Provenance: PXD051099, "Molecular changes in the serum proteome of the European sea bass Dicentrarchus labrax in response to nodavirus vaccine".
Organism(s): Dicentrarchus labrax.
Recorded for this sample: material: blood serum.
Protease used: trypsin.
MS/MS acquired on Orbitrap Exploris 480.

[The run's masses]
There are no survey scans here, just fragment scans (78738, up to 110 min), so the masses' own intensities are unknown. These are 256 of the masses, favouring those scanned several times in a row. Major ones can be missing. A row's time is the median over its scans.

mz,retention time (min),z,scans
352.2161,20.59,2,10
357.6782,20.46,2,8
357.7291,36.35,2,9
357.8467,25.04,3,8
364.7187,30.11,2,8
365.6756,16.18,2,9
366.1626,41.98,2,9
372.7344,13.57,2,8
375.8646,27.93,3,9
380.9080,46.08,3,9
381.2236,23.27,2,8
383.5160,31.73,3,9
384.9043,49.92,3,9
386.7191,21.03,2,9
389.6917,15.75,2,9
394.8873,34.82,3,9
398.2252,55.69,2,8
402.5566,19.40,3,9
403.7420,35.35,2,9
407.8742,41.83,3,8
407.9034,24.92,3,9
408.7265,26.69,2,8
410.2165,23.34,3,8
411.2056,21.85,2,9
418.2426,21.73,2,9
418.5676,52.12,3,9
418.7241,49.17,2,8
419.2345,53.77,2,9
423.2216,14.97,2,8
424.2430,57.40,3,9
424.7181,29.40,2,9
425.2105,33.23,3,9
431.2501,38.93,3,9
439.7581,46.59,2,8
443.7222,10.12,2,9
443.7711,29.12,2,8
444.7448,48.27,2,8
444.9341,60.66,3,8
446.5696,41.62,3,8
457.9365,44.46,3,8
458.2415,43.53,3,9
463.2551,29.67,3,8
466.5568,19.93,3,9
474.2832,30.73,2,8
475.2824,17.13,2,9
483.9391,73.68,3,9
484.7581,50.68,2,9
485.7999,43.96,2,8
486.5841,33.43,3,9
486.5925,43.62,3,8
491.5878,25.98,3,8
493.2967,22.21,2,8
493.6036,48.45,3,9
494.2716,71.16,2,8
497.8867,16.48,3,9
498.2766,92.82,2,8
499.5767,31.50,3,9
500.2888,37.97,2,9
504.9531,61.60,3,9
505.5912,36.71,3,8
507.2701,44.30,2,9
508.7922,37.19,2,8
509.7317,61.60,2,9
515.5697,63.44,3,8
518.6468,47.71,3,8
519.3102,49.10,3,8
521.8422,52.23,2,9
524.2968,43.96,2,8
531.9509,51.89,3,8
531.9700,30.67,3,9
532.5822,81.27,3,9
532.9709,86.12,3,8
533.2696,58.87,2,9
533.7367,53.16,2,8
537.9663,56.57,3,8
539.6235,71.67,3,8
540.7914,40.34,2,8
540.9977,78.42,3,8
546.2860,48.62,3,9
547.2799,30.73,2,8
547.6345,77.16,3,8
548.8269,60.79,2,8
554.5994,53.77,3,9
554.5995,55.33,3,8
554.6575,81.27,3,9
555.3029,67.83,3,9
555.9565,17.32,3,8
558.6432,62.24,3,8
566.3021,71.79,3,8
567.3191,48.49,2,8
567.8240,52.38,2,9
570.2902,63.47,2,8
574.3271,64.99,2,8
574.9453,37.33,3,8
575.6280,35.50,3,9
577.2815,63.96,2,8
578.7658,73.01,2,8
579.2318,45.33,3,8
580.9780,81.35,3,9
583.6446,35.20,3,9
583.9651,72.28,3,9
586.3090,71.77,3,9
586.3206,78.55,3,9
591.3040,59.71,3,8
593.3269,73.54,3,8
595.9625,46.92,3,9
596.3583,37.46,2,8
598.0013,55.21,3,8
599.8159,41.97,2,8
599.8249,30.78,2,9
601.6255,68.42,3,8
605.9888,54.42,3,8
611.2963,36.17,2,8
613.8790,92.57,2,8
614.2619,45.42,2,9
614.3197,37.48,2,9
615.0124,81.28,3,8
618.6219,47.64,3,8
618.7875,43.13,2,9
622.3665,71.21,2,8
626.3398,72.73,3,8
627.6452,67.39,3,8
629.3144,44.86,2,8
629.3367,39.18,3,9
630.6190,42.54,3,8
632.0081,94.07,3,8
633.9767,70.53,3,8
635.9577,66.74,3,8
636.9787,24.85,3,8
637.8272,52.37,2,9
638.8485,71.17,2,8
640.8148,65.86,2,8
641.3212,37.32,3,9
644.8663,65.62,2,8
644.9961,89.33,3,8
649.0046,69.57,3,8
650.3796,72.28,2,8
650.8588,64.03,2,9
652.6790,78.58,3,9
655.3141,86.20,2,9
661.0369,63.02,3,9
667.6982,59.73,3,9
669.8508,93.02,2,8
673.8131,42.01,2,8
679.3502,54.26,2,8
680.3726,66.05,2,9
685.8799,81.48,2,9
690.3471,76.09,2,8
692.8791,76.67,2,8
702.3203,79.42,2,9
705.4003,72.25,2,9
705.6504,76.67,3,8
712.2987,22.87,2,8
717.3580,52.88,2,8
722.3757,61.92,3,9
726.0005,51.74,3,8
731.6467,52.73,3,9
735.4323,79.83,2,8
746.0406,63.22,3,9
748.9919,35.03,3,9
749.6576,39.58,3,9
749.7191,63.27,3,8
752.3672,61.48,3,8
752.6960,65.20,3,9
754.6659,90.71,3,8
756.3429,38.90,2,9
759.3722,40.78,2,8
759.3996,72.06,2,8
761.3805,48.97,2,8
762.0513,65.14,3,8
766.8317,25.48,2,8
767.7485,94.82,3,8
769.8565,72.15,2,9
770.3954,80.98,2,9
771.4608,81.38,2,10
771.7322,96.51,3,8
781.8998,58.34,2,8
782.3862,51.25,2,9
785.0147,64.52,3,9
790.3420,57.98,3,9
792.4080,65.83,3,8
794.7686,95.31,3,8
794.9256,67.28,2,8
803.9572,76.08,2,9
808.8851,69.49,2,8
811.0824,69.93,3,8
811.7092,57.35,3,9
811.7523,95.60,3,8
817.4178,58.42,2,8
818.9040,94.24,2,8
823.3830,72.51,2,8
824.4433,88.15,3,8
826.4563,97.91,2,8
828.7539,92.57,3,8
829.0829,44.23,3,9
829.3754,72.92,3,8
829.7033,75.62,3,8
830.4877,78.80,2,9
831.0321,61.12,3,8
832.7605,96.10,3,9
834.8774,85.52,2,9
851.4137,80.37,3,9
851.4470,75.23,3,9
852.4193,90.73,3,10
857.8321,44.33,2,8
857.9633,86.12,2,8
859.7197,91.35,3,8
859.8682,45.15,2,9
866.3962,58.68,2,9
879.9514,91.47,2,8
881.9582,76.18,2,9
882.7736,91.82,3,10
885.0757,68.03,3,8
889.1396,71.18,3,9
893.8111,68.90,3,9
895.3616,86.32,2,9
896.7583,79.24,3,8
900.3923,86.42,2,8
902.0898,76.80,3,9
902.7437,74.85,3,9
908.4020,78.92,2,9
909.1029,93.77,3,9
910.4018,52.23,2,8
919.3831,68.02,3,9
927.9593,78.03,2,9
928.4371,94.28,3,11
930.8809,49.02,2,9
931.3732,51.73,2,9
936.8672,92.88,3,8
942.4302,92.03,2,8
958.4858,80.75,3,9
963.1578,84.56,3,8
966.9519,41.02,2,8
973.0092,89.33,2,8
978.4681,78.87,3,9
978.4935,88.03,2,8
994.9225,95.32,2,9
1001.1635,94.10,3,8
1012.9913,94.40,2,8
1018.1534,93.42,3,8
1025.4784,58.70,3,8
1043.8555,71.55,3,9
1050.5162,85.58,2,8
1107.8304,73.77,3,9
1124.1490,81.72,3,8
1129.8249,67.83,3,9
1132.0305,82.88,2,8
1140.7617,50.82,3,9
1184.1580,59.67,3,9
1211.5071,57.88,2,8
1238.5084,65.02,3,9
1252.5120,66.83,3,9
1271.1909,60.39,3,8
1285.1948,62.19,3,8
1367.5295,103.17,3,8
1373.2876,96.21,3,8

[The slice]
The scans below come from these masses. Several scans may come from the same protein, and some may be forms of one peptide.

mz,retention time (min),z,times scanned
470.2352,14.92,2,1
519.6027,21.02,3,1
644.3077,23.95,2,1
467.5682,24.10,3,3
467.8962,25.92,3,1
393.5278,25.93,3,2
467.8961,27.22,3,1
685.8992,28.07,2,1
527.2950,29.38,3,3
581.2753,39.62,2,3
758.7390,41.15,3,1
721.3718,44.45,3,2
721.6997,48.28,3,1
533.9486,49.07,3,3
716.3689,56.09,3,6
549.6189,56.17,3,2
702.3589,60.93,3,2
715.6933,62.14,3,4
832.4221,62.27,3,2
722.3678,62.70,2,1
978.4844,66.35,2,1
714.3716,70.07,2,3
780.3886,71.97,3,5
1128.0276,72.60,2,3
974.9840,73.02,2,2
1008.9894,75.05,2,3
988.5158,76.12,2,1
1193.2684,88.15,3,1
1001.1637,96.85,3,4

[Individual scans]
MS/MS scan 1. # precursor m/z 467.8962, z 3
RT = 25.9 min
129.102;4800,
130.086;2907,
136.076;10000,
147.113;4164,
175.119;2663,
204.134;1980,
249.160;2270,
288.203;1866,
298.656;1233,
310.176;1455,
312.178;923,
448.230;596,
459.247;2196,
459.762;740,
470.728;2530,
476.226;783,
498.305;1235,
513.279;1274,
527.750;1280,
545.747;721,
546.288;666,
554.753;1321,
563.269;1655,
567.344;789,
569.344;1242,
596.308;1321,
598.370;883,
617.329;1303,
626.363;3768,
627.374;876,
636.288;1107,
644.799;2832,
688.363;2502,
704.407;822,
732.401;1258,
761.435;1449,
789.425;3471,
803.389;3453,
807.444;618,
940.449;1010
Proposed peptides:
* IYANHDAAEQ[Deamidated]LR	98%
Source protein: Inter-alpha-trypsin inhibitor heavy chain 2 (itih2, A0A8C4NZU9)
Fragment ions: 136.076 -> immonium Y | 803.389 -> y7 | 644.799 -> y11^2 | 175.119 -> y1 | 470.728 -> y8^2 | 688.363 -> y6 | 249.160 -> a2 | 288.203 -> y2 | 563.269 -> y10^2 | 554.753 -> y10-17^2 | 617.329 -> y5 | 527.750 -> y9^2 | 636.288 -> y11-17^2 | 940.449 -> y8 | 546.288 -> y4

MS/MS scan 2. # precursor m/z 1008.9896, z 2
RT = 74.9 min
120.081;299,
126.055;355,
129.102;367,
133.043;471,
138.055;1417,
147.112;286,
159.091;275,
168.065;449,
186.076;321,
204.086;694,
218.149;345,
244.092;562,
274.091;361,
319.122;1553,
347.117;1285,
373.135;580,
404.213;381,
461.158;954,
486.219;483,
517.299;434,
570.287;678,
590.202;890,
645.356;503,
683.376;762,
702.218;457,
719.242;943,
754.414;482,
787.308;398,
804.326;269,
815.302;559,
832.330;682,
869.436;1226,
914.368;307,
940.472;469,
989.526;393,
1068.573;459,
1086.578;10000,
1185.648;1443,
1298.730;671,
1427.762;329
Proposed peptides:
* C[Carbamidomethyl]WNEELVPGSSIQIADAK	99%
Source protein: Inter-alpha-trypsin inhibitor heavy chain 2 (itih2, A0A8C4NZU9)
Fragment ions: 1086.578 -> y11 | 319.122 -> a2 | 1185.648 -> y12 | 347.117 -> b2 | 461.158 -> b3 | 719.242 -> b5 | 590.202 -> b4 | 832.330 -> b6 | 570.287 -> int PGSSIQ | 1298.730 -> y13 | 373.135 -> int NEE | 244.092 -> int NE | 815.302 -> b6-17 | 645.356 -> y6 | 486.219 -> int NEEL | 133.043 -> a1 | 1068.573 -> y11-18 | 702.218 -> b5-17 | 517.299 -> y5 | 989.526 -> y10 | 404.213 -> y4 | 129.102 -> y1-18 | 218.149 -> y2 | 1427.762 -> y14 | 914.368 -> b7-17 | 147.112 -> y1 | 159.091 -> immonium W

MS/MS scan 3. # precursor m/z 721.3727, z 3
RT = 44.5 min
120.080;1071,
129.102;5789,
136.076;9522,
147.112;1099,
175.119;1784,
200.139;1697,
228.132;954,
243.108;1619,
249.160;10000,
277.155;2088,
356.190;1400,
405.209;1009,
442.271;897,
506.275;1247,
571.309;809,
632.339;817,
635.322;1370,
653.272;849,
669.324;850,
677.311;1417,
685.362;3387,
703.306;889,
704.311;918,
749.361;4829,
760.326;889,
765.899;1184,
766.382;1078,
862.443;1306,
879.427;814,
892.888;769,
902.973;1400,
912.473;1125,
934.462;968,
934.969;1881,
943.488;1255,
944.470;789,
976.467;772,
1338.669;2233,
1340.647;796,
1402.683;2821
Proposed peptides:
* YIQNIKPNGGTNINEALM[Oxidation]R	99%
Source protein: Inter-alpha-trypsin inhibitor heavy chain 2 (itih2, A0A8C4NZU9)
Fragment ions: 249.160 -> a2 | 136.076 -> immonium Y | 749.361 -> y6 | 685.362 -> y6-64 | 1402.683 -> y13 | 1338.669 -> y13-64 | 277.155 -> b2 | 934.969 -> y17-17^2 | 175.119 -> y1 | 200.139 -> int NI-28 | 243.108 -> int QN | 356.190 -> int IQN | 635.322 -> y5 | 862.443 -> y7 | 943.488 -> y17^2 | 506.275 -> y4 | 765.899 -> y14^2 | 912.473 -> b17-17^2 | 405.209 -> b3 | 934.462 -> y17-18^2 | 228.132 -> int NI | 632.339 -> b5

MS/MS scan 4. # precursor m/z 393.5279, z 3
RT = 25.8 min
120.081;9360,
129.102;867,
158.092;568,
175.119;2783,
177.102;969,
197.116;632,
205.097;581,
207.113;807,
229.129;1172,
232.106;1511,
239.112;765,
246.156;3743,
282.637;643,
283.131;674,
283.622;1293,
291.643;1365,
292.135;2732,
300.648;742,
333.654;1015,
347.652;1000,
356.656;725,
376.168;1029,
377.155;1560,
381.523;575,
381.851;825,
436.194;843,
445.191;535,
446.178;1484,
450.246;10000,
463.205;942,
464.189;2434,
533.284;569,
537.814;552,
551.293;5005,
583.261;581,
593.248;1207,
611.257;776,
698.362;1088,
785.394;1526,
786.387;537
Proposed peptides:
* QQHSFTGFAR	99%
Source protein: Inter-alpha-trypsin inhibitor heavy chain 2 (itih2, A0A8C4NZU9)
Fragment ions: 450.246 -> y4 | 120.081 -> immonium F | 551.293 -> y5 | 246.156 -> y2 | 175.119 -> y1 | 464.189 -> b4-17 | 377.155 -> b3-17 | 785.394 -> y7 | 232.106 -> b4-18^2 | 229.129 -> a2 | 698.362 -> y6 | 376.168 -> b3-18 | 177.102 -> int GF-28 | 463.205 -> b4-18 | 611.257 -> b5-17 | 239.112 -> b2-18 | 356.656 -> b6-17^2 | 197.116 -> y3^2 | 205.097 -> int GF | 533.284 -> y5-18 | 158.092 -> y1-17

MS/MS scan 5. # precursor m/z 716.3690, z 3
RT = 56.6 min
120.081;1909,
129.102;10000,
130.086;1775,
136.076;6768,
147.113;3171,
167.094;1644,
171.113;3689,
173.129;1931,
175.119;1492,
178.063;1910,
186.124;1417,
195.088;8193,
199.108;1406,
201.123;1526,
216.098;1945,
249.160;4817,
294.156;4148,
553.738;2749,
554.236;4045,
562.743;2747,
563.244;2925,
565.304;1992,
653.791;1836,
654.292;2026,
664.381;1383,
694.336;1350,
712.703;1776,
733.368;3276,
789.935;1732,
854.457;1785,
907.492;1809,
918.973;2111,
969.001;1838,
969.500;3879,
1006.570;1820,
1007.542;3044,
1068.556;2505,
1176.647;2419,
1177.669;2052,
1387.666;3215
Proposed peptides:
* YIQNIKPN[Deamidated]GGTNINEALMR	40%
* YIQNIKPNGGTN[Deamidated]INEALMR	5%
Same sequence; the site is what is uncertain.
Source protein: Inter-alpha-trypsin inhibitor heavy chain 2 (itih2, A0A8C4NZU9), if the peptide is right
Fragment ions for the leading candidate: 136.076 -> immonium Y | 249.160 -> a2 | 733.368 -> y6 | 1387.666 -> y13 | 1068.556 -> b10-18 | 216.098 -> int GGT | 175.119 -> y1 | 694.336 -> y13^2

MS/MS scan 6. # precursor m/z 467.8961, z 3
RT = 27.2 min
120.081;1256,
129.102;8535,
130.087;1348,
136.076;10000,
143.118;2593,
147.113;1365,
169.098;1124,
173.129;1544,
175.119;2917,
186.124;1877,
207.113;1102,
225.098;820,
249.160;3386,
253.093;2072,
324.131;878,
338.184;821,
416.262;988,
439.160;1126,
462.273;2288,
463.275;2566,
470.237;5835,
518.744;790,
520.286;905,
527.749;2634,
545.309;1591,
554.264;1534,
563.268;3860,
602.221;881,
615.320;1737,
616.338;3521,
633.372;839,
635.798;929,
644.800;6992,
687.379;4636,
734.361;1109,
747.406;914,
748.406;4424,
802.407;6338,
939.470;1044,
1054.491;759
The same precursor as scan 1. A modification may sit on another residue here, which would move the fragments between the two sites. The peaks in common include that scan's y1, y9^2, y10^2 and y11^2.
Proposed peptides:
* IYAN[Deamidated]HDAAEQLR	99%
Source protein: Inter-alpha-trypsin inhibitor heavy chain 2 (itih2, A0A8C4NZU9)
Fragment ions: 136.076 -> immonium Y | 644.800 -> y11^2 | 802.407 -> y7 | 470.237 -> y8^2 | 687.379 -> y6 | 563.268 -> y10^2 | 616.338 -> y5 | 249.160 -> a2 | 175.119 -> y1 | 527.749 -> y9^2 | 253.093 -> int N[Deamidated]H | 545.309 -> y4 | 554.264 -> y10-18^2 | 439.160 -> int AN[Deamidated]HD | 939.470 -> y8 | 416.262 -> y3 | 635.798 -> y11-18^2 | 324.131 -> int AN[Deamidated]H | 225.098 -> int N[Deamidated]H-28 | 518.744 -> y9-18^2 | 1054.491 -> y9

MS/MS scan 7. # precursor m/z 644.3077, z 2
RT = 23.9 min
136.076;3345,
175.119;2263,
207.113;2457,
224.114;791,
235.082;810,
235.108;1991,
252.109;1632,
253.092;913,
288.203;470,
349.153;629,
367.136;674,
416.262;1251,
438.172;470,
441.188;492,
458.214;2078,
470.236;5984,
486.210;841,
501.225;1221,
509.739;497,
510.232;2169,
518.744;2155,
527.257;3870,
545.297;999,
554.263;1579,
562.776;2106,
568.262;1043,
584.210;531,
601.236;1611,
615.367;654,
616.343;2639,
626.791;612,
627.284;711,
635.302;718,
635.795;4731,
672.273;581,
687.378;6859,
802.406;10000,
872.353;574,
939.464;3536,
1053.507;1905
Relative to scan 6, the neutral mass is about 114.07 Da lighter. The peaks in common include scan 6's y1, y3, y5, y6, y7, y8 and y8^2.
Proposed peptides:
* YANHDAAEQLR	99%
Source protein: Inter-alpha-trypsin inhibitor heavy chain 2 (itih2, A0A8C4NZU9)
Fragment ions: 802.406 -> y7 | 687.378 -> y6 | 470.236 -> y8^2 | 635.795 -> precursor-17^2 | 527.257 -> y9^2 | 939.464 -> y8 | 136.076 -> immonium Y | 616.343 -> y5 | 207.113 -> a2 | 175.119 -> y1 | 518.744 -> y9-17^2 | 562.776 -> y10^2 | 458.214 -> a4 | 235.108 -> b2 | 1053.507 -> y9 | 252.109 -> int NH | 601.236 -> b5 | 554.263 -> y10-17^2 | 416.262 -> y3 | 253.092 -> int HD | 486.210 -> b4 | 224.114 -> int NH-28 | 635.302 -> precursor-18^2 | 367.136 -> int NHD | 349.153 -> b3 | 672.273 -> b6 | 872.353 -> b8 | 584.210 -> b5-17 | 438.172 -> int ANHD | 288.203 -> y2

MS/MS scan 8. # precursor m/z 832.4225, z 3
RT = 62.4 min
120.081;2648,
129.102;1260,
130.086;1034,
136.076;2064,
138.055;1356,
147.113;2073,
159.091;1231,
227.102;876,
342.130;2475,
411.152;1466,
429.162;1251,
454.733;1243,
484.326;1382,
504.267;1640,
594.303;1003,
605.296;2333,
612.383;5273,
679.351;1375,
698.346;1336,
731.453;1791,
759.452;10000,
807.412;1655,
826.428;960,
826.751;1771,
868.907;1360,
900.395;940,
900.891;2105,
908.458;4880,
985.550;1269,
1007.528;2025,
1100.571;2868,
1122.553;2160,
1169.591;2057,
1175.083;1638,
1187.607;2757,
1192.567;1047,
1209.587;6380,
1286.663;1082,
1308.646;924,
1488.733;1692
Proposed peptides:
* RITIQFPEDSVSDVTQNRFDK	99%
Source protein: Inter-alpha-trypsin inhibitor heavy chain 2 (itih2, A0A8C4NZU9)
Fragment ions: 759.452 -> b6 | 1209.587 -> y10 | 612.383 -> b5 | 908.458 -> y7 | 1100.571 -> b9 | 1187.607 -> b10 | 120.081 -> immonium F | 342.130 -> int PED | 605.296 -> y10^2 | 1122.553 -> y9 | 147.113 -> y1 | 1169.591 -> b10-18 | 1007.528 -> y8 | 731.453 -> a6 | 826.751 -> precursor-17^3 | 1488.733 -> b13 | 807.412 -> y6 | 504.267 -> y8^2 | 1175.083 -> b20^2 | 484.326 -> b4 | 679.351 -> y5 | 868.907 -> y15^2 | 698.346 -> y12^2 | 985.550 -> b8 | 129.102 -> y1-18 | 429.162 -> int PEDS | 454.733 -> y7^2 | 1286.663 -> b11 | 1192.567 -> y10-17 | 130.086 -> y1-17 | 594.303 -> b10^2 | 1308.646 -> y11 | 227.102 -> int PE

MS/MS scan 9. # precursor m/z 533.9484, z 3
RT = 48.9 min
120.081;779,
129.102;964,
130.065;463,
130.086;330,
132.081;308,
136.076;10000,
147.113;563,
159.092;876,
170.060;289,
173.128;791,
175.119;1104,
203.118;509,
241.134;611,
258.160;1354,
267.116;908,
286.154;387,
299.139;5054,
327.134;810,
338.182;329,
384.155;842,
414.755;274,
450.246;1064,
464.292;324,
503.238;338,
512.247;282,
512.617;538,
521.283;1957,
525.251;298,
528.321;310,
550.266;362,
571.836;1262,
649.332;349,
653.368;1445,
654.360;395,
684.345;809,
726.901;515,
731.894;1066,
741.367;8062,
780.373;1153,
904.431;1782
Proposed peptides:
* M[Oxidation]FYSQVSSPLLRR	99%
Source protein: Inter-alpha-trypsin inhibitor heavy chain 2 (itih2, A0A8C4NZU9)
Fragment ions: 136.076 -> immonium Y | 653.368 -> y11^2 | 571.836 -> y10^2 | 175.119 -> y1 | 267.116 -> a2 | 120.081 -> immonium F | 512.617 -> precursor-64^3 | 726.901 -> y12^2 | 464.292 -> y8^2 | 528.321 -> y9^2 | 414.755 -> y7^2
Probable second peptide in the scan: YYGYAGAFR [z=2] - 327.134 -> b2 | 384.155 -> b3 | 450.246 -> y4 | 521.283 -> y5 | 684.345 -> y6 | 741.367 -> y7 | 904.431 -> y8

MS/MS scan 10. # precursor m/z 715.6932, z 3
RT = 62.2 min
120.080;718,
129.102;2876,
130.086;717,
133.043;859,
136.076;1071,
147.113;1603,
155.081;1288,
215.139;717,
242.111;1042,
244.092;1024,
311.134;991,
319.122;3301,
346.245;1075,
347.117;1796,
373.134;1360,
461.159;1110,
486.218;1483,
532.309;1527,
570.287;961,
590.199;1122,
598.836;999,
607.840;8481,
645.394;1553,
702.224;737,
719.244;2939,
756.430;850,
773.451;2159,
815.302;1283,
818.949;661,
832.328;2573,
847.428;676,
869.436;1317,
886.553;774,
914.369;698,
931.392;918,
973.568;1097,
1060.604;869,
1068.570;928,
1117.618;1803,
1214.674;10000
Relative to scan 2, this peptide measures about 128.09 Da heavier. Shared peaks include that scan's b2, b3, b4, b5, b6 and y1. Shifted by that mass: that scan's y2 to 346.245 (y3 here), y4 to 532.309 (y5 here), y5 to 645.394 (y6 here), y6 to 773.451 (y7 here), y10 to 1117.618 (y11 here).
Proposed peptides:
* C[Carbamidomethyl]WNEELVPGSSIQIADAKK	99%
Source protein: Inter-alpha-trypsin inhibitor heavy chain 2 (itih2, A0A8C4NZU9)
Fragment ions: 1214.674 -> y12 | 607.840 -> y12^2 | 319.122 -> a2 | 719.244 -> b5 | 129.102 -> y1-18 | 832.328 -> b6 | 773.451 -> y7 | 1117.618 -> y11 | 347.117 -> b2 | 147.113 -> y1 | 645.394 -> y6 | 532.309 -> y5 | 486.218 -> int NEEL | 373.134 -> int NEE | 155.081 -> int PG | 815.302 -> b6-17 | 590.199 -> b4 | 461.159 -> b3 | 973.568 -> y9 | 346.245 -> y3 | 242.111 -> int PGS | 244.092 -> int NE | 598.836 -> y12-18^2 | 570.287 -> int PGSSIQ | 931.392 -> b7 | 1060.604 -> y10 | 133.043 -> a1 | 756.430 -> y7-17 | 702.224 -> b5-17 | 130.086 -> y1-17 | 914.369 -> b7-17

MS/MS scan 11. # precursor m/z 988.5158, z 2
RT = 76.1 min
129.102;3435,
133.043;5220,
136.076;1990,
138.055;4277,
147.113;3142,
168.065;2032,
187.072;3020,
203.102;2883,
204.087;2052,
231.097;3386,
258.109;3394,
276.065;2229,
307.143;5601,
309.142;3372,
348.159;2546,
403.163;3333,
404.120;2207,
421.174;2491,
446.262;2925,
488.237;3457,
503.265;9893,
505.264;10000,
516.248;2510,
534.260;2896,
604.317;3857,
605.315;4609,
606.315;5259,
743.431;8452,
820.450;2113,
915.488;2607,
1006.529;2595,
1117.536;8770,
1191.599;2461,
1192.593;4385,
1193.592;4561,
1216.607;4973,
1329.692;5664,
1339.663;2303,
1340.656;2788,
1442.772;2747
Proposed peptides:
* SVSM[Oxidation]IILVSDGDPTVGEIK	99%
Source protein: Inter-alpha-trypsin inhibitor heavy chain 2 (itih2, A0A8C4NZU9)
Fragment ions: 1117.536 -> y11 | 743.431 -> y7 | 1329.692 -> y13 | 1216.607 -> y12 | 129.102 -> y1-18 | 403.163 -> b4-18 | 147.113 -> y1 | 446.262 -> y4 | 534.260 -> b5 | 1442.772 -> y14 | 915.488 -> y9 | 348.159 -> int SM[Oxidation]I | 516.248 -> b5-18 | 421.174 -> b4

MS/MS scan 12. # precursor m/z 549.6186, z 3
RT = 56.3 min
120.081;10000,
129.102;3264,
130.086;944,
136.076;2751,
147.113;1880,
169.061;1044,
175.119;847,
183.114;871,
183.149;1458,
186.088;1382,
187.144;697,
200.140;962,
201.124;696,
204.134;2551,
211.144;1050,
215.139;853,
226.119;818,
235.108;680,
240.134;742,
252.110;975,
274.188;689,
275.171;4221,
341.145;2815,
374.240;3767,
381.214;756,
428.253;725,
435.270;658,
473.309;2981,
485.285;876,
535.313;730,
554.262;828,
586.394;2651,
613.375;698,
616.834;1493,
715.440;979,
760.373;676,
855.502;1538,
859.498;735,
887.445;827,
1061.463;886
Proposed peptides:
* FDKYFSGSELVVAGK	99%
Source protein: Inter-alpha-trypsin inhibitor heavy chain 2 (itih2, A0A8C4NZU9)
Fragment ions: 120.081 -> immonium F | 275.171 -> y3 | 374.240 -> y4 | 129.102 -> y1-18 | 473.309 -> y5 | 136.076 -> immonium Y | 586.394 -> y6 | 204.134 -> y2 | 147.113 -> y1 | 715.440 -> y7 | 130.086 -> y1-17 | 1061.463 -> b9 | 554.262 -> b4 | 859.498 -> y9 | 235.108 -> a2

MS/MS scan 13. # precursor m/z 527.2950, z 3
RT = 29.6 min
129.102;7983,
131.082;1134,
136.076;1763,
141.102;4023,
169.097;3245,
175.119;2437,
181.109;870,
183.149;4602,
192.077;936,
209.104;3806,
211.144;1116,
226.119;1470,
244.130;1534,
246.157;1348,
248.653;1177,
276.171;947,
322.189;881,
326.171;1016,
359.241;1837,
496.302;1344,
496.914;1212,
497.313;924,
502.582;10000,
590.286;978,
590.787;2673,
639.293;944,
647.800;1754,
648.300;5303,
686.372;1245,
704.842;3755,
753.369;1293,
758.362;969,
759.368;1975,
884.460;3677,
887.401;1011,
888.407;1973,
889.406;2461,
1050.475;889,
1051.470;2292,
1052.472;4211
Proposed peptides:
* AHIVFKPN[Deamidated]LQQQR	15%
* AHIVFKPNLQQ[Deamidated]QR	15%
* AHIVFKPNLQQQ[Deamidated]R	15%
* AHIVFKPNLQ[Deamidated]QQR	10%
Same sequence; the site is what is uncertain.
Source protein: Inter-alpha-trypsin inhibitor heavy chain 2 (itih2, A0A8C4NZU9), if the peptide is right
Fragment ions for the leading candidate: 209.104 -> b2 | 884.460 -> y7 | 175.119 -> y1 | 322.189 -> b3 | 181.109 -> a2

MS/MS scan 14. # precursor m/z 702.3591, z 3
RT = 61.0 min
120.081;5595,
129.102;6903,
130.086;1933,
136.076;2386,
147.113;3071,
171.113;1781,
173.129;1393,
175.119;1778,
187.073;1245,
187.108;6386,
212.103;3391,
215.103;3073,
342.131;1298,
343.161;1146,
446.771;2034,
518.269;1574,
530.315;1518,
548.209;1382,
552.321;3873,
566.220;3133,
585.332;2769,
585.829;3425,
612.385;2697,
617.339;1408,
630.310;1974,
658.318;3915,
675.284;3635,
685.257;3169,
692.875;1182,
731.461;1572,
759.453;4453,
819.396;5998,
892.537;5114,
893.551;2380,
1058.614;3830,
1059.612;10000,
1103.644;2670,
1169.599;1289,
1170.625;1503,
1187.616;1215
Compared with scan 8, this peptide measures about 390.19 Da lighter. Recurring here: that scan's b5, b6 and b10. Moved by the same mass: that scan's y7 to 518.269 (y4 here), y8 to 617.339 (y5 here), y10 to 819.396 (y7 here).
Proposed peptides:
* RITIQFPEDSVSDVTQNR	90%
Source protein: Inter-alpha-trypsin inhibitor heavy chain 2 (itih2, A0A8C4NZU9)
Fragment ions: 819.396 -> y7 | 120.081 -> immonium F | 759.453 -> b6 | 612.385 -> b5 | 175.119 -> y1 | 518.269 -> y4 | 731.461 -> a6 | 617.339 -> y5 | 342.131 -> int PED | 1169.599 -> b10-18 | 1187.616 -> b10

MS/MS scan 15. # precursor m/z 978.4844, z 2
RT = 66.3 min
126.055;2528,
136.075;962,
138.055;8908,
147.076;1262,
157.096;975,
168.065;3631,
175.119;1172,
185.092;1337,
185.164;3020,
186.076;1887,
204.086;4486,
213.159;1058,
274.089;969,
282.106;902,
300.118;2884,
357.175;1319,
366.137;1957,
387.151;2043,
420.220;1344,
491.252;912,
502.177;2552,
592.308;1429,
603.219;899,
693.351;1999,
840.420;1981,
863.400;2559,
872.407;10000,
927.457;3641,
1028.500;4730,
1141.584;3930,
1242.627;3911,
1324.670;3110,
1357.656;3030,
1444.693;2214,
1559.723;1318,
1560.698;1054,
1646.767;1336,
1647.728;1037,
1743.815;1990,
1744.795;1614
Proposed peptides:
* VLPSDSN[Deamidated]TLTSFTTASASR	99%
Source protein: Inter-alpha-trypsin inhibitor heavy chain 2 (itih2, A0A8C4NZU9)
Fragment ions: 872.407 -> y17^2 | 1028.500 -> y10 | 1141.584 -> y11 | 1242.627 -> y12 | 927.457 -> y9 | 1357.656 -> y13 | 185.164 -> a2 | 300.118 -> int PSD | 863.400 -> y17-18^2 | 502.177 -> int PSDSN[Deamidated] | 1444.693 -> y14 | 387.151 -> int PSDS | 693.351 -> y7 | 1743.815 -> y17 | 840.420 -> y8 | 592.308 -> y6 | 420.220 -> y4 | 185.092 -> int PS | 1646.767 -> y16 | 1559.723 -> y15 | 175.119 -> y1 | 213.159 -> b2 | 157.096 -> int PS-28 | 491.252 -> y5 | 282.106 -> int PSD-18

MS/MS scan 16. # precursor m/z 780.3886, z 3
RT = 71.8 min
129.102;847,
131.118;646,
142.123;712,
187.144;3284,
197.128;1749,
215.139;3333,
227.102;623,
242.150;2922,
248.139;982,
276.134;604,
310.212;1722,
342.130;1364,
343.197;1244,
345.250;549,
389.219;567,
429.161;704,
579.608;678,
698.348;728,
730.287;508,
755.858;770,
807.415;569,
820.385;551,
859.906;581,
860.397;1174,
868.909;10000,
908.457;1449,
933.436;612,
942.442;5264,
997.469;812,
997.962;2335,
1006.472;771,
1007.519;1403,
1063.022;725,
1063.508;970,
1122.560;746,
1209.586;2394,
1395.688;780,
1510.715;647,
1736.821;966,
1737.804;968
Compared with scan 8, this peptide measures about 156.10 Da lighter. Recurring here: that scan's y6, y7, y8, y9, y10, y12^2 and y15^2.
Proposed peptides:
* ITIQFPEDSVSDVTQNRFDK	99%
Source protein: Inter-alpha-trypsin inhibitor heavy chain 2 (itih2, A0A8C4NZU9)
Fragment ions: 868.909 -> y15^2 | 942.442 -> y16^2 | 215.139 -> b2 | 187.144 -> a2 | 242.150 -> int IQ | 1209.586 -> y10 | 997.962 -> y17-17^2 | 197.128 -> b2-18 | 310.212 -> b3-18 | 908.457 -> y7 | 1007.519 -> y8 | 342.130 -> int PED | 343.197 -> int TIQ | 860.397 -> y15-17^2 | 248.139 -> int QF-28 | 1736.821 -> y15 | 129.102 -> y1-18 | 997.469 -> y17-18^2 | 1395.688 -> y12 | 1006.472 -> y17^2 | 755.858 -> y13^2 | 1122.560 -> y9 | 698.348 -> y12^2 | 1063.022 -> y18^2 | 429.161 -> int PEDS | 1510.715 -> y13 | 227.102 -> int PE | 933.436 -> y16-18^2 | 276.134 -> int QF | 859.906 -> y15-18^2 | 807.415 -> y6 | 389.219 -> int IQF | 820.385 -> y14^2

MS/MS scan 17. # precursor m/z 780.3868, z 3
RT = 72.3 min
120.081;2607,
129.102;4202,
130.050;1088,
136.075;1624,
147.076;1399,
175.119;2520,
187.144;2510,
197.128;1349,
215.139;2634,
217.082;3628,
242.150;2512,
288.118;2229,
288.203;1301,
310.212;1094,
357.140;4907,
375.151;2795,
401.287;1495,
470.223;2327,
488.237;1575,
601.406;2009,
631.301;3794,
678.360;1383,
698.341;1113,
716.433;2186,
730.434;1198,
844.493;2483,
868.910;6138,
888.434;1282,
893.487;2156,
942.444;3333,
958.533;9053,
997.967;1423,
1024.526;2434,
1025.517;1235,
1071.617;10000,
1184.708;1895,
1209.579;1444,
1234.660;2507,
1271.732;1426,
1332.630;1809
The same precursor as scan 16. Shared peaks include scan 16's b2, y10, y12^2, y15^2 and y16^2.
Proposed peptides:
* ITIQFPEDSVSDVTQNRFDK	90%
Source protein: Inter-alpha-trypsin inhibitor heavy chain 2 (itih2, A0A8C4NZU9)
Fragment ions: 868.910 -> y15^2 | 129.102 -> y1-18 | 942.444 -> y16^2 | 215.139 -> b2 | 120.081 -> immonium F | 187.144 -> a2 | 1332.630 -> b12 | 1209.579 -> y10 | 997.967 -> y17-17^2 | 197.128 -> b2-18 | 698.341 -> y12^2 | 310.212 -> b3-18
Probable second peptide in the scan: TDASILNQDSIIIR [z=2] - 175.119 -> y1 | 217.082 -> b2 | 288.118 -> b3 | 288.203 -> y2 | 375.151 -> b4 | 401.287 -> y3 | 488.237 -> b5 | 601.406 -> y5 | 716.433 -> y6 | 844.493 -> y7 | 958.533 -> y8 | 1071.617 -> y9 | 1271.732 -> y11

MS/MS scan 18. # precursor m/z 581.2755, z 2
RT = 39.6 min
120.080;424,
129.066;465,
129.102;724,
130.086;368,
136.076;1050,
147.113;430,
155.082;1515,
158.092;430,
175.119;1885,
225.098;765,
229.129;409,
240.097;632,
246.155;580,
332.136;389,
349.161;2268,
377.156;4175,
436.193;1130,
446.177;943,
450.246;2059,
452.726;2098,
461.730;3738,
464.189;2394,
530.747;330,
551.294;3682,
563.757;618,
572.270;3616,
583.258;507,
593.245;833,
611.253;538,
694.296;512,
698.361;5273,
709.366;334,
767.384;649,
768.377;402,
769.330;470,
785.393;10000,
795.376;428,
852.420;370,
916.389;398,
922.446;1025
Against scan 4, this peptide measures about 17.03 Da lighter. The peaks in common include that scan's y1, y2, y4, y5, y6 and y7.
Proposed peptides:
* [Gln->pyro-Glu]-QQHSFTGFAR	99%
Source protein: Inter-alpha-trypsin inhibitor heavy chain 2 (itih2, A0A8C4NZU9)
Fragment ions: 785.393 -> y7 | 698.361 -> y6 | 377.156 -> b3 | 461.730 -> y8^2 | 551.294 -> y5 | 572.270 -> precursor-18^2 | 464.189 -> b4 | 349.161 -> a3 | 452.726 -> y8-18^2 | 450.246 -> y4 | 175.119 -> y1 | 436.193 -> a4 | 922.446 -> y8 | 446.177 -> b4-18 | 593.245 -> b5-18 | 225.098 -> int HS | 767.384 -> y7-18 | 240.097 -> b2 | 246.155 -> y2 | 611.253 -> b5 | 694.296 -> b6-18 | 583.258 -> a5 | 769.330 -> b7 | 158.092 -> y1-17 | 120.080 -> immonium F | 229.129 -> y2-17 | 916.389 -> b8

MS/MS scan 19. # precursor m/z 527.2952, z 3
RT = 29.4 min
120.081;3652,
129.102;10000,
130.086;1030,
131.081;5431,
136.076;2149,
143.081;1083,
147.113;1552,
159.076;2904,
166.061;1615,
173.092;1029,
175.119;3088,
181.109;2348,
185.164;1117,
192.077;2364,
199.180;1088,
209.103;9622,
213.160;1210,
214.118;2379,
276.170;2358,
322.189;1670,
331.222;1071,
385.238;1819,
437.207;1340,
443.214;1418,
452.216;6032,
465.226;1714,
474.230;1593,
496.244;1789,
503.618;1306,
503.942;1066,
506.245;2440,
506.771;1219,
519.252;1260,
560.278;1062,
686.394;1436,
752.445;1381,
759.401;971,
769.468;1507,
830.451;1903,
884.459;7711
Proposed peptides:
* AHIVFKPNLQQQ[Deamidated]R	35%
* AHIVFKPNLQQ[Deamidated]QR	35%
* AHIVFKPNLQ[Deamidated]QQR	25%
Same sequence; the site is what is uncertain.
Source protein: Inter-alpha-trypsin inhibitor heavy chain 2 (itih2, A0A8C4NZU9)
Fragment ions for the leading candidate: 209.103 -> b2 | 884.459 -> y7 | 120.081 -> immonium F | 175.119 -> y1 | 181.109 -> a2 | 322.189 -> b3 | 686.394 -> y11^2 | 503.618 -> y12^3 | 560.278 -> y4

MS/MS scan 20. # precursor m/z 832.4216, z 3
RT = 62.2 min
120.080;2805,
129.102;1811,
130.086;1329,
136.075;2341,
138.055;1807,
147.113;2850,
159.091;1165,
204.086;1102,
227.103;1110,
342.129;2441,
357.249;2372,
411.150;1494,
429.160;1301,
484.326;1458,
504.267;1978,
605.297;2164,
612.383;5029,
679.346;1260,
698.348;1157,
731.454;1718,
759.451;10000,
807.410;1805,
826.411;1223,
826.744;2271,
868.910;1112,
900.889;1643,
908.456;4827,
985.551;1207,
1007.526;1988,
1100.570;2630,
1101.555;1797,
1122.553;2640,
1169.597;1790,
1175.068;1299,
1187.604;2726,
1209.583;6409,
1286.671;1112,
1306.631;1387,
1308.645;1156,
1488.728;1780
Same precursor as scan 8 and at about the same time. The peaks in common include that scan's y8, y8^2, y9, y10, y10^2, y11, y12^2 and y15^2.
Proposed peptides:
* RITIQFPEDSVSDVTQNRFDK	99%
Source protein: Inter-alpha-trypsin inhibitor heavy chain 2 (itih2, A0A8C4NZU9)
Fragment ions: 759.451 -> b6 | 1209.583 -> y10 | 612.383 -> b5 | 908.456 -> y7 | 147.113 -> y1 | 120.080 -> immonium F | 1187.604 -> b10 | 1122.553 -> y9 | 1100.570 -> b9 | 342.129 -> int PED | 826.744 -> precursor-17^3 | 605.297 -> y10^2 | 1007.526 -> y8 | 504.267 -> y8^2 | 129.102 -> y1-18 | 807.410 -> y6 | 1169.597 -> b10-18 | 1488.728 -> b13 | 731.454 -> a6 | 484.326 -> b4 | 130.086 -> y1-17 | 429.160 -> int PEDS | 1175.068 -> b20^2 | 679.346 -> y5 | 826.411 -> precursor-18^3 | 985.551 -> b8 | 698.348 -> y12^2 | 1308.645 -> y11 | 868.910 -> y15^2 | 1286.671 -> b11 | 227.103 -> int PE

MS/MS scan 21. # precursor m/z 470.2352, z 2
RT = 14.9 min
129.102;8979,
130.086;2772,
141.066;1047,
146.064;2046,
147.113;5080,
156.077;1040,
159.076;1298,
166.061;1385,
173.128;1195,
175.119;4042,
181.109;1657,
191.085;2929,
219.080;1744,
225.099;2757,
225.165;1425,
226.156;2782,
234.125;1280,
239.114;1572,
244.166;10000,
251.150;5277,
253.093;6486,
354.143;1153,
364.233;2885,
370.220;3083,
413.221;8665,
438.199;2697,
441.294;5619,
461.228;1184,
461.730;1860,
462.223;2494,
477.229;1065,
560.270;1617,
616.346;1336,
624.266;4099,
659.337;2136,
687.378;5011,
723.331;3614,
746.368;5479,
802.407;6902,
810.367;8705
Compared with scan 7, this peptide measures about 348.14 Da lighter. Shared peaks include scan 7's y1, y5, y6 and y7. Shifted by that mass: scan 7's b5 to 253.093 (b2 here).
Proposed peptides:
* HDAAEQLR	98%
Source protein: Inter-alpha-trypsin inhibitor heavy chain 2 (itih2, A0A8C4NZU9)
Fragment ions: 802.407 -> y7 | 253.093 -> b2 | 687.378 -> y6 | 175.119 -> y1 | 225.099 -> a2 | 616.346 -> y5 | 461.228 -> precursor-18^2

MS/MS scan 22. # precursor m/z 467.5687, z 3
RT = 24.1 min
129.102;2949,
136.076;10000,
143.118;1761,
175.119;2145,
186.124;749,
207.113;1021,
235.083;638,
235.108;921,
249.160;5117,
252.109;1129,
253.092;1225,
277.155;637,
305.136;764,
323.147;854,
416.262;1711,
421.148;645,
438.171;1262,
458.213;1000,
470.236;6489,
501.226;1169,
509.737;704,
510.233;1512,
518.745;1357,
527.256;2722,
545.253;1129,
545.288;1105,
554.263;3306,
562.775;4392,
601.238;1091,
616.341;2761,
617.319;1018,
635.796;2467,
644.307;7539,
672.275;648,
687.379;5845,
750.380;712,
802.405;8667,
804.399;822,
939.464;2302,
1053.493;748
Against scan 6, the neutral mass is about 0.98 Da lighter. The peaks in common include that scan's y1, y3, y5, y6, y7, y8 and y8^2. Shifted by that mass, divided by the ion's charge: scan 6's y9^2 to 527.256, y10^2 to 562.775, y11^2 to 644.307.
Proposed peptides:
* IYANHDAAEQLR	99%
Source protein: Inter-alpha-trypsin inhibitor heavy chain 2 (itih2, A0A8C4NZU9)
Fragment ions: 136.076 -> immonium Y | 802.405 -> y7 | 644.307 -> y11^2 | 470.236 -> y8^2 | 687.379 -> y6 | 249.160 -> a2 | 562.775 -> y10^2 | 554.263 -> y10-17^2 | 616.341 -> y5 | 527.256 -> y9^2 | 635.796 -> y11-17^2 | 939.464 -> y8 | 175.119 -> y1 | 416.262 -> y3 | 518.745 -> y9-17^2 | 438.171 -> int ANHD | 253.092 -> int HD | 252.109 -> int NH | 207.113 -> int YA-28 | 235.108 -> int YA | 323.147 -> int ANH | 277.155 -> b2

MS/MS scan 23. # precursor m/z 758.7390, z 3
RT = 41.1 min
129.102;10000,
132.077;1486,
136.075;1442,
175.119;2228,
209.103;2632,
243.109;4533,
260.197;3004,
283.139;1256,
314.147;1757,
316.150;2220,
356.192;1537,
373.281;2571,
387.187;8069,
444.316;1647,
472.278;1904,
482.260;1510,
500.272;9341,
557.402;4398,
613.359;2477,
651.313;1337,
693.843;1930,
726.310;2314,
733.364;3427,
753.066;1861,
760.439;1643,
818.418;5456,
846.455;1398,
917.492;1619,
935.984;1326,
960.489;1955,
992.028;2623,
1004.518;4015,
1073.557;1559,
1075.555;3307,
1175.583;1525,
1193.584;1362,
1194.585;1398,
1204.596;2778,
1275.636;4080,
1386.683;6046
Proposed peptides:
* KYIQNIKPNGGTNINEALMR	90%
Source protein: Inter-alpha-trypsin inhibitor heavy chain 2 (itih2, A0A8C4NZU9)
Fragment ions: 1386.683 -> y13 | 733.364 -> y6 | 992.028 -> y18^2 | 175.119 -> y1 | 960.489 -> y8 | 693.843 -> y13^2 | 753.066 -> precursor-17^3 | 760.439 -> b6 | 1073.557 -> y19^2 | 356.192 -> int IQN | 1175.583 -> y11 | 136.075 -> immonium Y | 846.455 -> y7
Probable second peptide in the scan: NQAEASVGAGEVVMR [z=2] - 243.109 -> b2 | 314.147 -> b3 | 818.418 -> y8 | 917.492 -> y9 | 1004.518 -> y10 | 1075.555 -> y11 | 1204.596 -> y12 | 1275.636 -> y13

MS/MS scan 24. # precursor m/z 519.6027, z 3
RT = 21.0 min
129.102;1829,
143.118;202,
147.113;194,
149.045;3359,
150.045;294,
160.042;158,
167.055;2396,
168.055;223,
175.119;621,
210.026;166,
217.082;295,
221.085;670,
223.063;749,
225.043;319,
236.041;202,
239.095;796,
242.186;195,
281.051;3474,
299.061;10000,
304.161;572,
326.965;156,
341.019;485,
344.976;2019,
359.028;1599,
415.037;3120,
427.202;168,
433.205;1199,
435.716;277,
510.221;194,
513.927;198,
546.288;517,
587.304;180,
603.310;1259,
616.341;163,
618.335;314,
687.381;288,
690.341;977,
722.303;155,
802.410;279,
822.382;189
Compared with scan 22, the neutral mass is about 156.10 Da heavier. Shared peaks include that scan's y1, y5, y6 and y7.
Proposed peptides:
* RIYANHDAAEQLR	85%
Source protein: Inter-alpha-trypsin inhibitor heavy chain 2 (itih2, A0A8C4NZU9)
Fragment ions: 175.119 -> y1 | 618.335 -> b5 | 687.381 -> y6 | 802.410 -> y7 | 435.716 -> b7^2 | 513.927 -> precursor-17^3 | 427.202 -> b7-17^2 | 616.341 -> y5

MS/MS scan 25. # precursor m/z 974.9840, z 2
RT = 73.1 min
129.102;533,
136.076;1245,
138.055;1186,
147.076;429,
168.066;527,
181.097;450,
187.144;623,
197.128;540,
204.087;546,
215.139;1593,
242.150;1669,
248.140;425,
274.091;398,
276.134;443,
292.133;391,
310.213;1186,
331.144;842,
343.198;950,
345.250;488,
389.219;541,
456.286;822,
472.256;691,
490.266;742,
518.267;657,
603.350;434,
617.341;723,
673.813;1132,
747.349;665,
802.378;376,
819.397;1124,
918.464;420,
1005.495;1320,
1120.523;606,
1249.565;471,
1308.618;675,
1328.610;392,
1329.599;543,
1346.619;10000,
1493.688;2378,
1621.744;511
Compared with scan 14, the neutral mass is about 156.10 Da lighter. The peaks in common include scan 14's y4, y5 and y7. Moved by the same mass: scan 14's b5 to 456.286 (b4 here), b6 to 603.350 (b5 here).
Proposed peptides:
* ITIQFPEDSVSDVTQNR	99%
Source protein: Inter-alpha-trypsin inhibitor heavy chain 2 (itih2, A0A8C4NZU9)
Fragment ions: 1346.619 -> y12 | 1493.688 -> y13 | 242.150 -> int IQ | 215.139 -> b2 | 1005.495 -> y9 | 310.213 -> b3-18 | 673.813 -> y12^2 | 819.397 -> y7 | 343.198 -> int TIQ | 456.286 -> b4 | 490.266 -> int TIQF | 617.341 -> y5 | 747.349 -> y13^2 | 518.267 -> y4 | 187.144 -> a2 | 1120.523 -> y10 | 1329.599 -> y12-17 | 389.219 -> int IQF | 197.128 -> b2-18 | 1621.744 -> y14 | 1249.565 -> y11 | 276.134 -> int QF | 603.350 -> b5 | 248.140 -> int QF-28 | 918.464 -> y8 | 1328.610 -> y12-18

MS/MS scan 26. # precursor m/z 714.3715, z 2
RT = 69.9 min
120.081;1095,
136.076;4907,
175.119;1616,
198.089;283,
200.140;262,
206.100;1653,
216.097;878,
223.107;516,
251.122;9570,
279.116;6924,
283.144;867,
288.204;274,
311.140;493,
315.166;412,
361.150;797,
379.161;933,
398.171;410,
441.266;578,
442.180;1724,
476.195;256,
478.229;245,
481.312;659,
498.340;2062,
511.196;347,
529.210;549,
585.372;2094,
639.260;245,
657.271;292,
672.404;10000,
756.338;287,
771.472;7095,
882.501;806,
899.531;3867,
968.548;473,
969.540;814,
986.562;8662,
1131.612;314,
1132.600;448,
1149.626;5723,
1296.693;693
Proposed peptides:
* MFYSQVSSPLLR	99%
Source protein: Inter-alpha-trypsin inhibitor heavy chain 2 (itih2, A0A8C4NZU9)
Fragment ions: 672.404 -> y6 | 251.122 -> a2 | 986.562 -> y9 | 771.472 -> y7 | 279.116 -> b2 | 1149.626 -> y10 | 136.076 -> immonium Y | 899.531 -> y8 | 585.372 -> y5 | 498.340 -> y4 | 442.180 -> b3 | 175.119 -> y1 | 120.081 -> immonium F | 379.161 -> int YSQ | 216.097 -> int SQ | 283.144 -> int FY-28 | 969.540 -> y9-17 | 882.501 -> y8-17 | 361.150 -> int YSQ-18 | 1296.693 -> y11 | 481.312 -> y4-17 | 441.266 -> y8-18^2 | 529.210 -> b4 | 311.140 -> int FY | 968.548 -> y9-18 | 1132.600 -> y10-17 | 315.166 -> int SQV | 398.171 -> int FYS | 511.196 -> b4-18 | 1131.612 -> y10-18 | 657.271 -> b5 | 756.338 -> b6 | 198.089 -> int SQ-18 | 288.204 -> y2 | 478.229 -> int YSQV | 639.260 -> b5-18

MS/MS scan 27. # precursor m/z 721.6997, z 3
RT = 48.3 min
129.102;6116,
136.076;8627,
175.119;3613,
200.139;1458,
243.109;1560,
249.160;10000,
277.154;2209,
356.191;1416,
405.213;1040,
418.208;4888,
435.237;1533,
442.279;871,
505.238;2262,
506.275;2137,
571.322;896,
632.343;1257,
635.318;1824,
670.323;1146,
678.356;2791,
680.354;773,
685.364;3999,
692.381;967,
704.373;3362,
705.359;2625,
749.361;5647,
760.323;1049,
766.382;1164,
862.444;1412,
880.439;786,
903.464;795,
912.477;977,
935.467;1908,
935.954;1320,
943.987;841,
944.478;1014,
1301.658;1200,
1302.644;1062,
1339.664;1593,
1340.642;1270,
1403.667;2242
Compared with scan 3, the neutral mass is about 0.98 Da heavier. The peaks in common include scan 3's b2, b3, b5, y1, y4, y5, y6 and y7. Shifted by that mass, divided by the ion's charge: scan 3's y13 to 1403.667, y14^2 to 766.382.
Proposed peptides:
* YIQNIKPN[Deamidated]GGTNINEALM[Oxidation]R	80%
* YIQNIKPNGGTN[Deamidated]INEALM[Oxidation]R	15%
Same sequence; the site is what is uncertain.
Source protein: Inter-alpha-trypsin inhibitor heavy chain 2 (itih2, A0A8C4NZU9)
Fragment ions for the leading candidate: 249.160 -> a2 | 136.076 -> immonium Y | 749.361 -> y6 | 418.208 -> y3-17 | 685.364 -> y6-64 | 175.119 -> y1 | 1403.667 -> y13 | 277.154 -> b2 | 506.275 -> y4 | 935.467 -> y17-17^2 | 635.318 -> y5 | 1339.664 -> y13-64 | 243.109 -> int QN | 435.237 -> y3 | 356.191 -> int IQN | 862.444 -> y7 | 632.343 -> b5 | 1301.658 -> b12 | 766.382 -> y14^2 | 405.213 -> b3 | 912.477 -> b17-18^2 | 571.322 -> y5-64 | 442.279 -> y4-64

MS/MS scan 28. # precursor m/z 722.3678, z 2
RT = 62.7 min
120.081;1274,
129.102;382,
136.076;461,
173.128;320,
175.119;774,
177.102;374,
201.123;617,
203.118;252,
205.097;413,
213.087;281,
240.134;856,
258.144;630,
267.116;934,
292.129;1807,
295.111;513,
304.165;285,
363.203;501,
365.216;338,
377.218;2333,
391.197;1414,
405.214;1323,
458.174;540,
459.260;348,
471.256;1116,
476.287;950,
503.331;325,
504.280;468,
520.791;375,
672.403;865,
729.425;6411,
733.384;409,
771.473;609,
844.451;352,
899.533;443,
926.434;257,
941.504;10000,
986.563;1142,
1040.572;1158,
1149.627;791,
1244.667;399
Compared with scan 26, the neutral mass is about 15.99 Da heavier. Shared peaks include scan 26's y1, y6, y7, y8, y9 and y10. Shifted by that mass: that scan's b2 to 295.111, b3 to 458.174.
Proposed peptides:
* M[Oxidation]FYSQVSSPLLR	99%
Source protein: Inter-alpha-trypsin inhibitor heavy chain 2 (itih2, A0A8C4NZU9)
Fragment ions: 120.081 -> immonium F | 986.563 -> y9 | 267.116 -> a2 | 672.403 -> y6 | 1149.627 -> y10 | 175.119 -> y1 | 771.473 -> y7 | 458.174 -> b3 | 295.111 -> b2 | 136.076 -> immonium Y | 899.533 -> y8

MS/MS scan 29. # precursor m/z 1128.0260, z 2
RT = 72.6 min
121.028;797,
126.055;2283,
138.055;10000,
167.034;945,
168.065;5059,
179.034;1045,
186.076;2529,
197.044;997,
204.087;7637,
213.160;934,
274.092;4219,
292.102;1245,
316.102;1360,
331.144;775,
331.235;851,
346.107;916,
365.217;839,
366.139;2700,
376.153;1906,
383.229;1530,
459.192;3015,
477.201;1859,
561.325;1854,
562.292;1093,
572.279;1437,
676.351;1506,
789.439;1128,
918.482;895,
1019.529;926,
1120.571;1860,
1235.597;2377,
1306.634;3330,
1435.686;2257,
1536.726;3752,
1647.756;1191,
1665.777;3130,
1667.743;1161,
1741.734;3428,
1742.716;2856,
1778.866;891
Proposed peptides:
* LDM[Oxidation]TLETEADTTELDTELAK	99%
Source protein: Inter-alpha-trypsin inhibitor heavy chain 2 (itih2, A0A8C4NZU9)
Fragment ions: 1536.726 -> y14 | 1306.634 -> y12 | 1665.777 -> y15 | 459.192 -> b4-18 | 1235.597 -> y11 | 1435.686 -> y13 | 376.153 -> b3 | 1120.571 -> y10 | 477.201 -> b4 | 561.325 -> y5 | 676.351 -> y6 | 572.279 -> b5-18 | 1647.756 -> y15-18 | 789.439 -> y7 | 1019.529 -> y9 | 918.482 -> y8 | 1778.866 -> y16 | 331.235 -> y3

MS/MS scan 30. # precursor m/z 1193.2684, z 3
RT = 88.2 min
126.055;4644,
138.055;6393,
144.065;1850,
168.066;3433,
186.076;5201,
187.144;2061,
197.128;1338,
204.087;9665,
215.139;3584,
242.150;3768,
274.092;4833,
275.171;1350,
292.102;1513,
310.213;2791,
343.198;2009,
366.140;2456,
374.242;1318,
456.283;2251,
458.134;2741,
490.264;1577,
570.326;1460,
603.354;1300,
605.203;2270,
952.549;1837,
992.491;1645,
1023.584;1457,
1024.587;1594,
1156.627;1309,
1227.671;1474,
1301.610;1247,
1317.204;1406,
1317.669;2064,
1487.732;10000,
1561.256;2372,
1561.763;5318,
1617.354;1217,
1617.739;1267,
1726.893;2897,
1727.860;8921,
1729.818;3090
Proposed peptides:
* ITIQFPEDSVSDVTQNRFDKYFSGSELVVAGK isolated at M+1	60%
Source protein: Inter-alpha-trypsin inhibitor heavy chain 2 (itih2, A0A8C4NZU9), if the peptide is right
Fragment ions: 1487.732 -> y27^2 | 1561.763 -> y28^2 isotope | 215.139 -> b2 | 310.213 -> b3-18 | 1561.256 -> y28^2 | 456.283 -> b4 | 187.144 -> a2 | 343.198 -> int TIQ | 275.171 -> y3 | 197.128 -> b2-18 | 374.242 -> y4 | 603.354 -> b5

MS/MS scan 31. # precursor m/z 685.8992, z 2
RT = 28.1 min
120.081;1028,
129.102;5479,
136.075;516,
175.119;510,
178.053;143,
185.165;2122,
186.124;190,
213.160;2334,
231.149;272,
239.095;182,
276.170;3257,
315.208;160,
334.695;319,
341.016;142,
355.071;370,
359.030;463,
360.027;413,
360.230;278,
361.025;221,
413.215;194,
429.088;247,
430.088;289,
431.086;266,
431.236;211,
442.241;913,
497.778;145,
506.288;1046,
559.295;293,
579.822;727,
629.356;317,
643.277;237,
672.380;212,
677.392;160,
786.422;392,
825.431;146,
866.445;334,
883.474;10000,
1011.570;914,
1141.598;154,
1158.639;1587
Proposed peptides:
* IVFKPNLQQQR	99%
Source protein: Inter-alpha-trypsin inhibitor heavy chain 2 (itih2, A0A8C4NZU9)
Fragment ions: 883.474 -> y7 | 276.170 -> int FK | 213.160 -> b2 | 185.165 -> a2 | 1158.639 -> y9 | 506.288 -> y8^2 | 120.081 -> immonium F | 1011.570 -> y8 | 442.241 -> y7^2 | 579.822 -> y9^2 | 175.119 -> y1 | 786.422 -> y6 | 866.445 -> y7-17 | 629.356 -> y10^2 | 559.295 -> y4 | 360.230 -> b3 | 672.380 -> y5 | 431.236 -> y3 | 677.392 -> precursor-17^2 | 497.778 -> y8-17^2

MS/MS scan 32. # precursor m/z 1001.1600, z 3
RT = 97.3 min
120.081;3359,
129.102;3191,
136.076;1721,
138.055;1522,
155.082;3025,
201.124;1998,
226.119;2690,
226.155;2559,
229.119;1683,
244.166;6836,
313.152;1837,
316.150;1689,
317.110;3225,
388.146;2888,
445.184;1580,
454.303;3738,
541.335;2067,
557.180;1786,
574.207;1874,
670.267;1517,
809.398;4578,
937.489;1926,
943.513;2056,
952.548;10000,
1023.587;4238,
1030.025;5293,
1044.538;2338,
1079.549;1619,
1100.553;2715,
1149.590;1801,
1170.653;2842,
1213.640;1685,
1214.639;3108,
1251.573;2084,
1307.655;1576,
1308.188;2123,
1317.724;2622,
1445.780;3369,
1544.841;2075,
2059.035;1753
Proposed peptides:
* DSNAGELQVSDGHFVQFFAPSNLSPLPK	99%
Source protein: Inter-alpha-trypsin inhibitor heavy chain 2 (itih2, A0A8C4NZU9)
Fragment ions: 952.548 -> y9 | 244.166 -> y2 | 1023.587 -> y10 | 454.303 -> y4 | 1445.780 -> y13 | 120.081 -> immonium F | 317.110 -> b3 | 129.102 -> y1-18 | 1214.639 -> y22^2 | 388.146 -> b4 | 1170.653 -> y11 | 1317.724 -> y12 | 226.155 -> y2-18 | 1044.538 -> y19^2 | 1544.841 -> y14 | 541.335 -> y5 | 201.124 -> int LS | 574.207 -> b6 | 1149.590 -> y21-17^2 | 557.180 -> b6-17 | 670.267 -> b7-17

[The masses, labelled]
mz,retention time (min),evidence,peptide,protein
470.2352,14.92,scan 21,HDAAEQLR,itih2
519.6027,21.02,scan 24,RIYANHDAAEQLR,itih2
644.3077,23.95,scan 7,YANHDAAEQLR,itih2
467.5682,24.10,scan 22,IYANHDAAEQLR,itih2
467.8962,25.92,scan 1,IYANHDAAEQ[Deamidated]LR,itih2
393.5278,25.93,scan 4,QQHSFTGFAR,itih2
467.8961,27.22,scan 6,IYAN[Deamidated]HDAAEQLR,itih2
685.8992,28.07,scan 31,IVFKPNLQQQR,itih2
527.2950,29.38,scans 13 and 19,AHIVFKPNLQQQ[Deamidated]R (site uncertain),itih2
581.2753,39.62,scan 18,[Gln->pyro-Glu]-QQHSFTGFAR,itih2
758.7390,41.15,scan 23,KYIQNIKPNGGTNINEALMR,itih2
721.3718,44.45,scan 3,YIQNIKPNGGTNINEALM[Oxidation]R,itih2
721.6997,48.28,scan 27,YIQNIKPN[Deamidated]GGTNINEALM[Oxidation]R (site uncertain),itih2
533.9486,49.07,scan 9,M[Oxidation]FYSQVSSPLLRR,itih2
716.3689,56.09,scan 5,YIQNIKPN[Deamidated]GGTNINEALMR (only a guess),"itih2, if the peptide is right"
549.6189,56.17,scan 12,FDKYFSGSELVVAGK,itih2
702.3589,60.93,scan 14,RITIQFPEDSVSDVTQNR,itih2
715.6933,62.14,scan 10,C[Carbamidomethyl]WNEELVPGSSIQIADAKK,itih2
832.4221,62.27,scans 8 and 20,RITIQFPEDSVSDVTQNRFDK,itih2
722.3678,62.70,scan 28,M[Oxidation]FYSQVSSPLLR,itih2
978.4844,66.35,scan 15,VLPSDSN[Deamidated]TLTSFTTASASR,itih2
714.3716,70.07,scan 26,MFYSQVSSPLLR,itih2
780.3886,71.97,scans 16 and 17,ITIQFPEDSVSDVTQNRFDK,itih2
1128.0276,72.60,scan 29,LDM[Oxidation]TLETEADTTELDTELAK,itih2
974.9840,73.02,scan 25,ITIQFPEDSVSDVTQNR,itih2
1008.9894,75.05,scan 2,C[Carbamidomethyl]WNEELVPGSSIQIADAK,itih2
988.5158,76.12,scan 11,SVSM[Oxidation]IILVSDGDPTVGEIK,itih2
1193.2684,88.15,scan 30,ITIQFPEDSVSDVTQNRFDKYFSGSELVVAGK isolated at M+1 (uncertain),"itih2, if the peptide is right"
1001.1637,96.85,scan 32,DSNAGELQVSDGHFVQFFAPSNLSPLPK,itih2

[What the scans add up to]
- Scans 1, 2, 3, 4, 6, 7, 8, 9, 10, 11, 12, 14, 15, 16, 17, 18, 19, 20, 21, 22, 23, 24, 25, 26, 27, 28, 29, 31 and 32: 22 peptides of Inter-alpha-trypsin inhibitor heavy chain 2 (itih2, A0A8C4NZU9). These scans cover residues 254-266, 289-316, 364-401, 419-437 and 482-588 of its 960 residues. Scans 5, 13 and 30 may belong here too.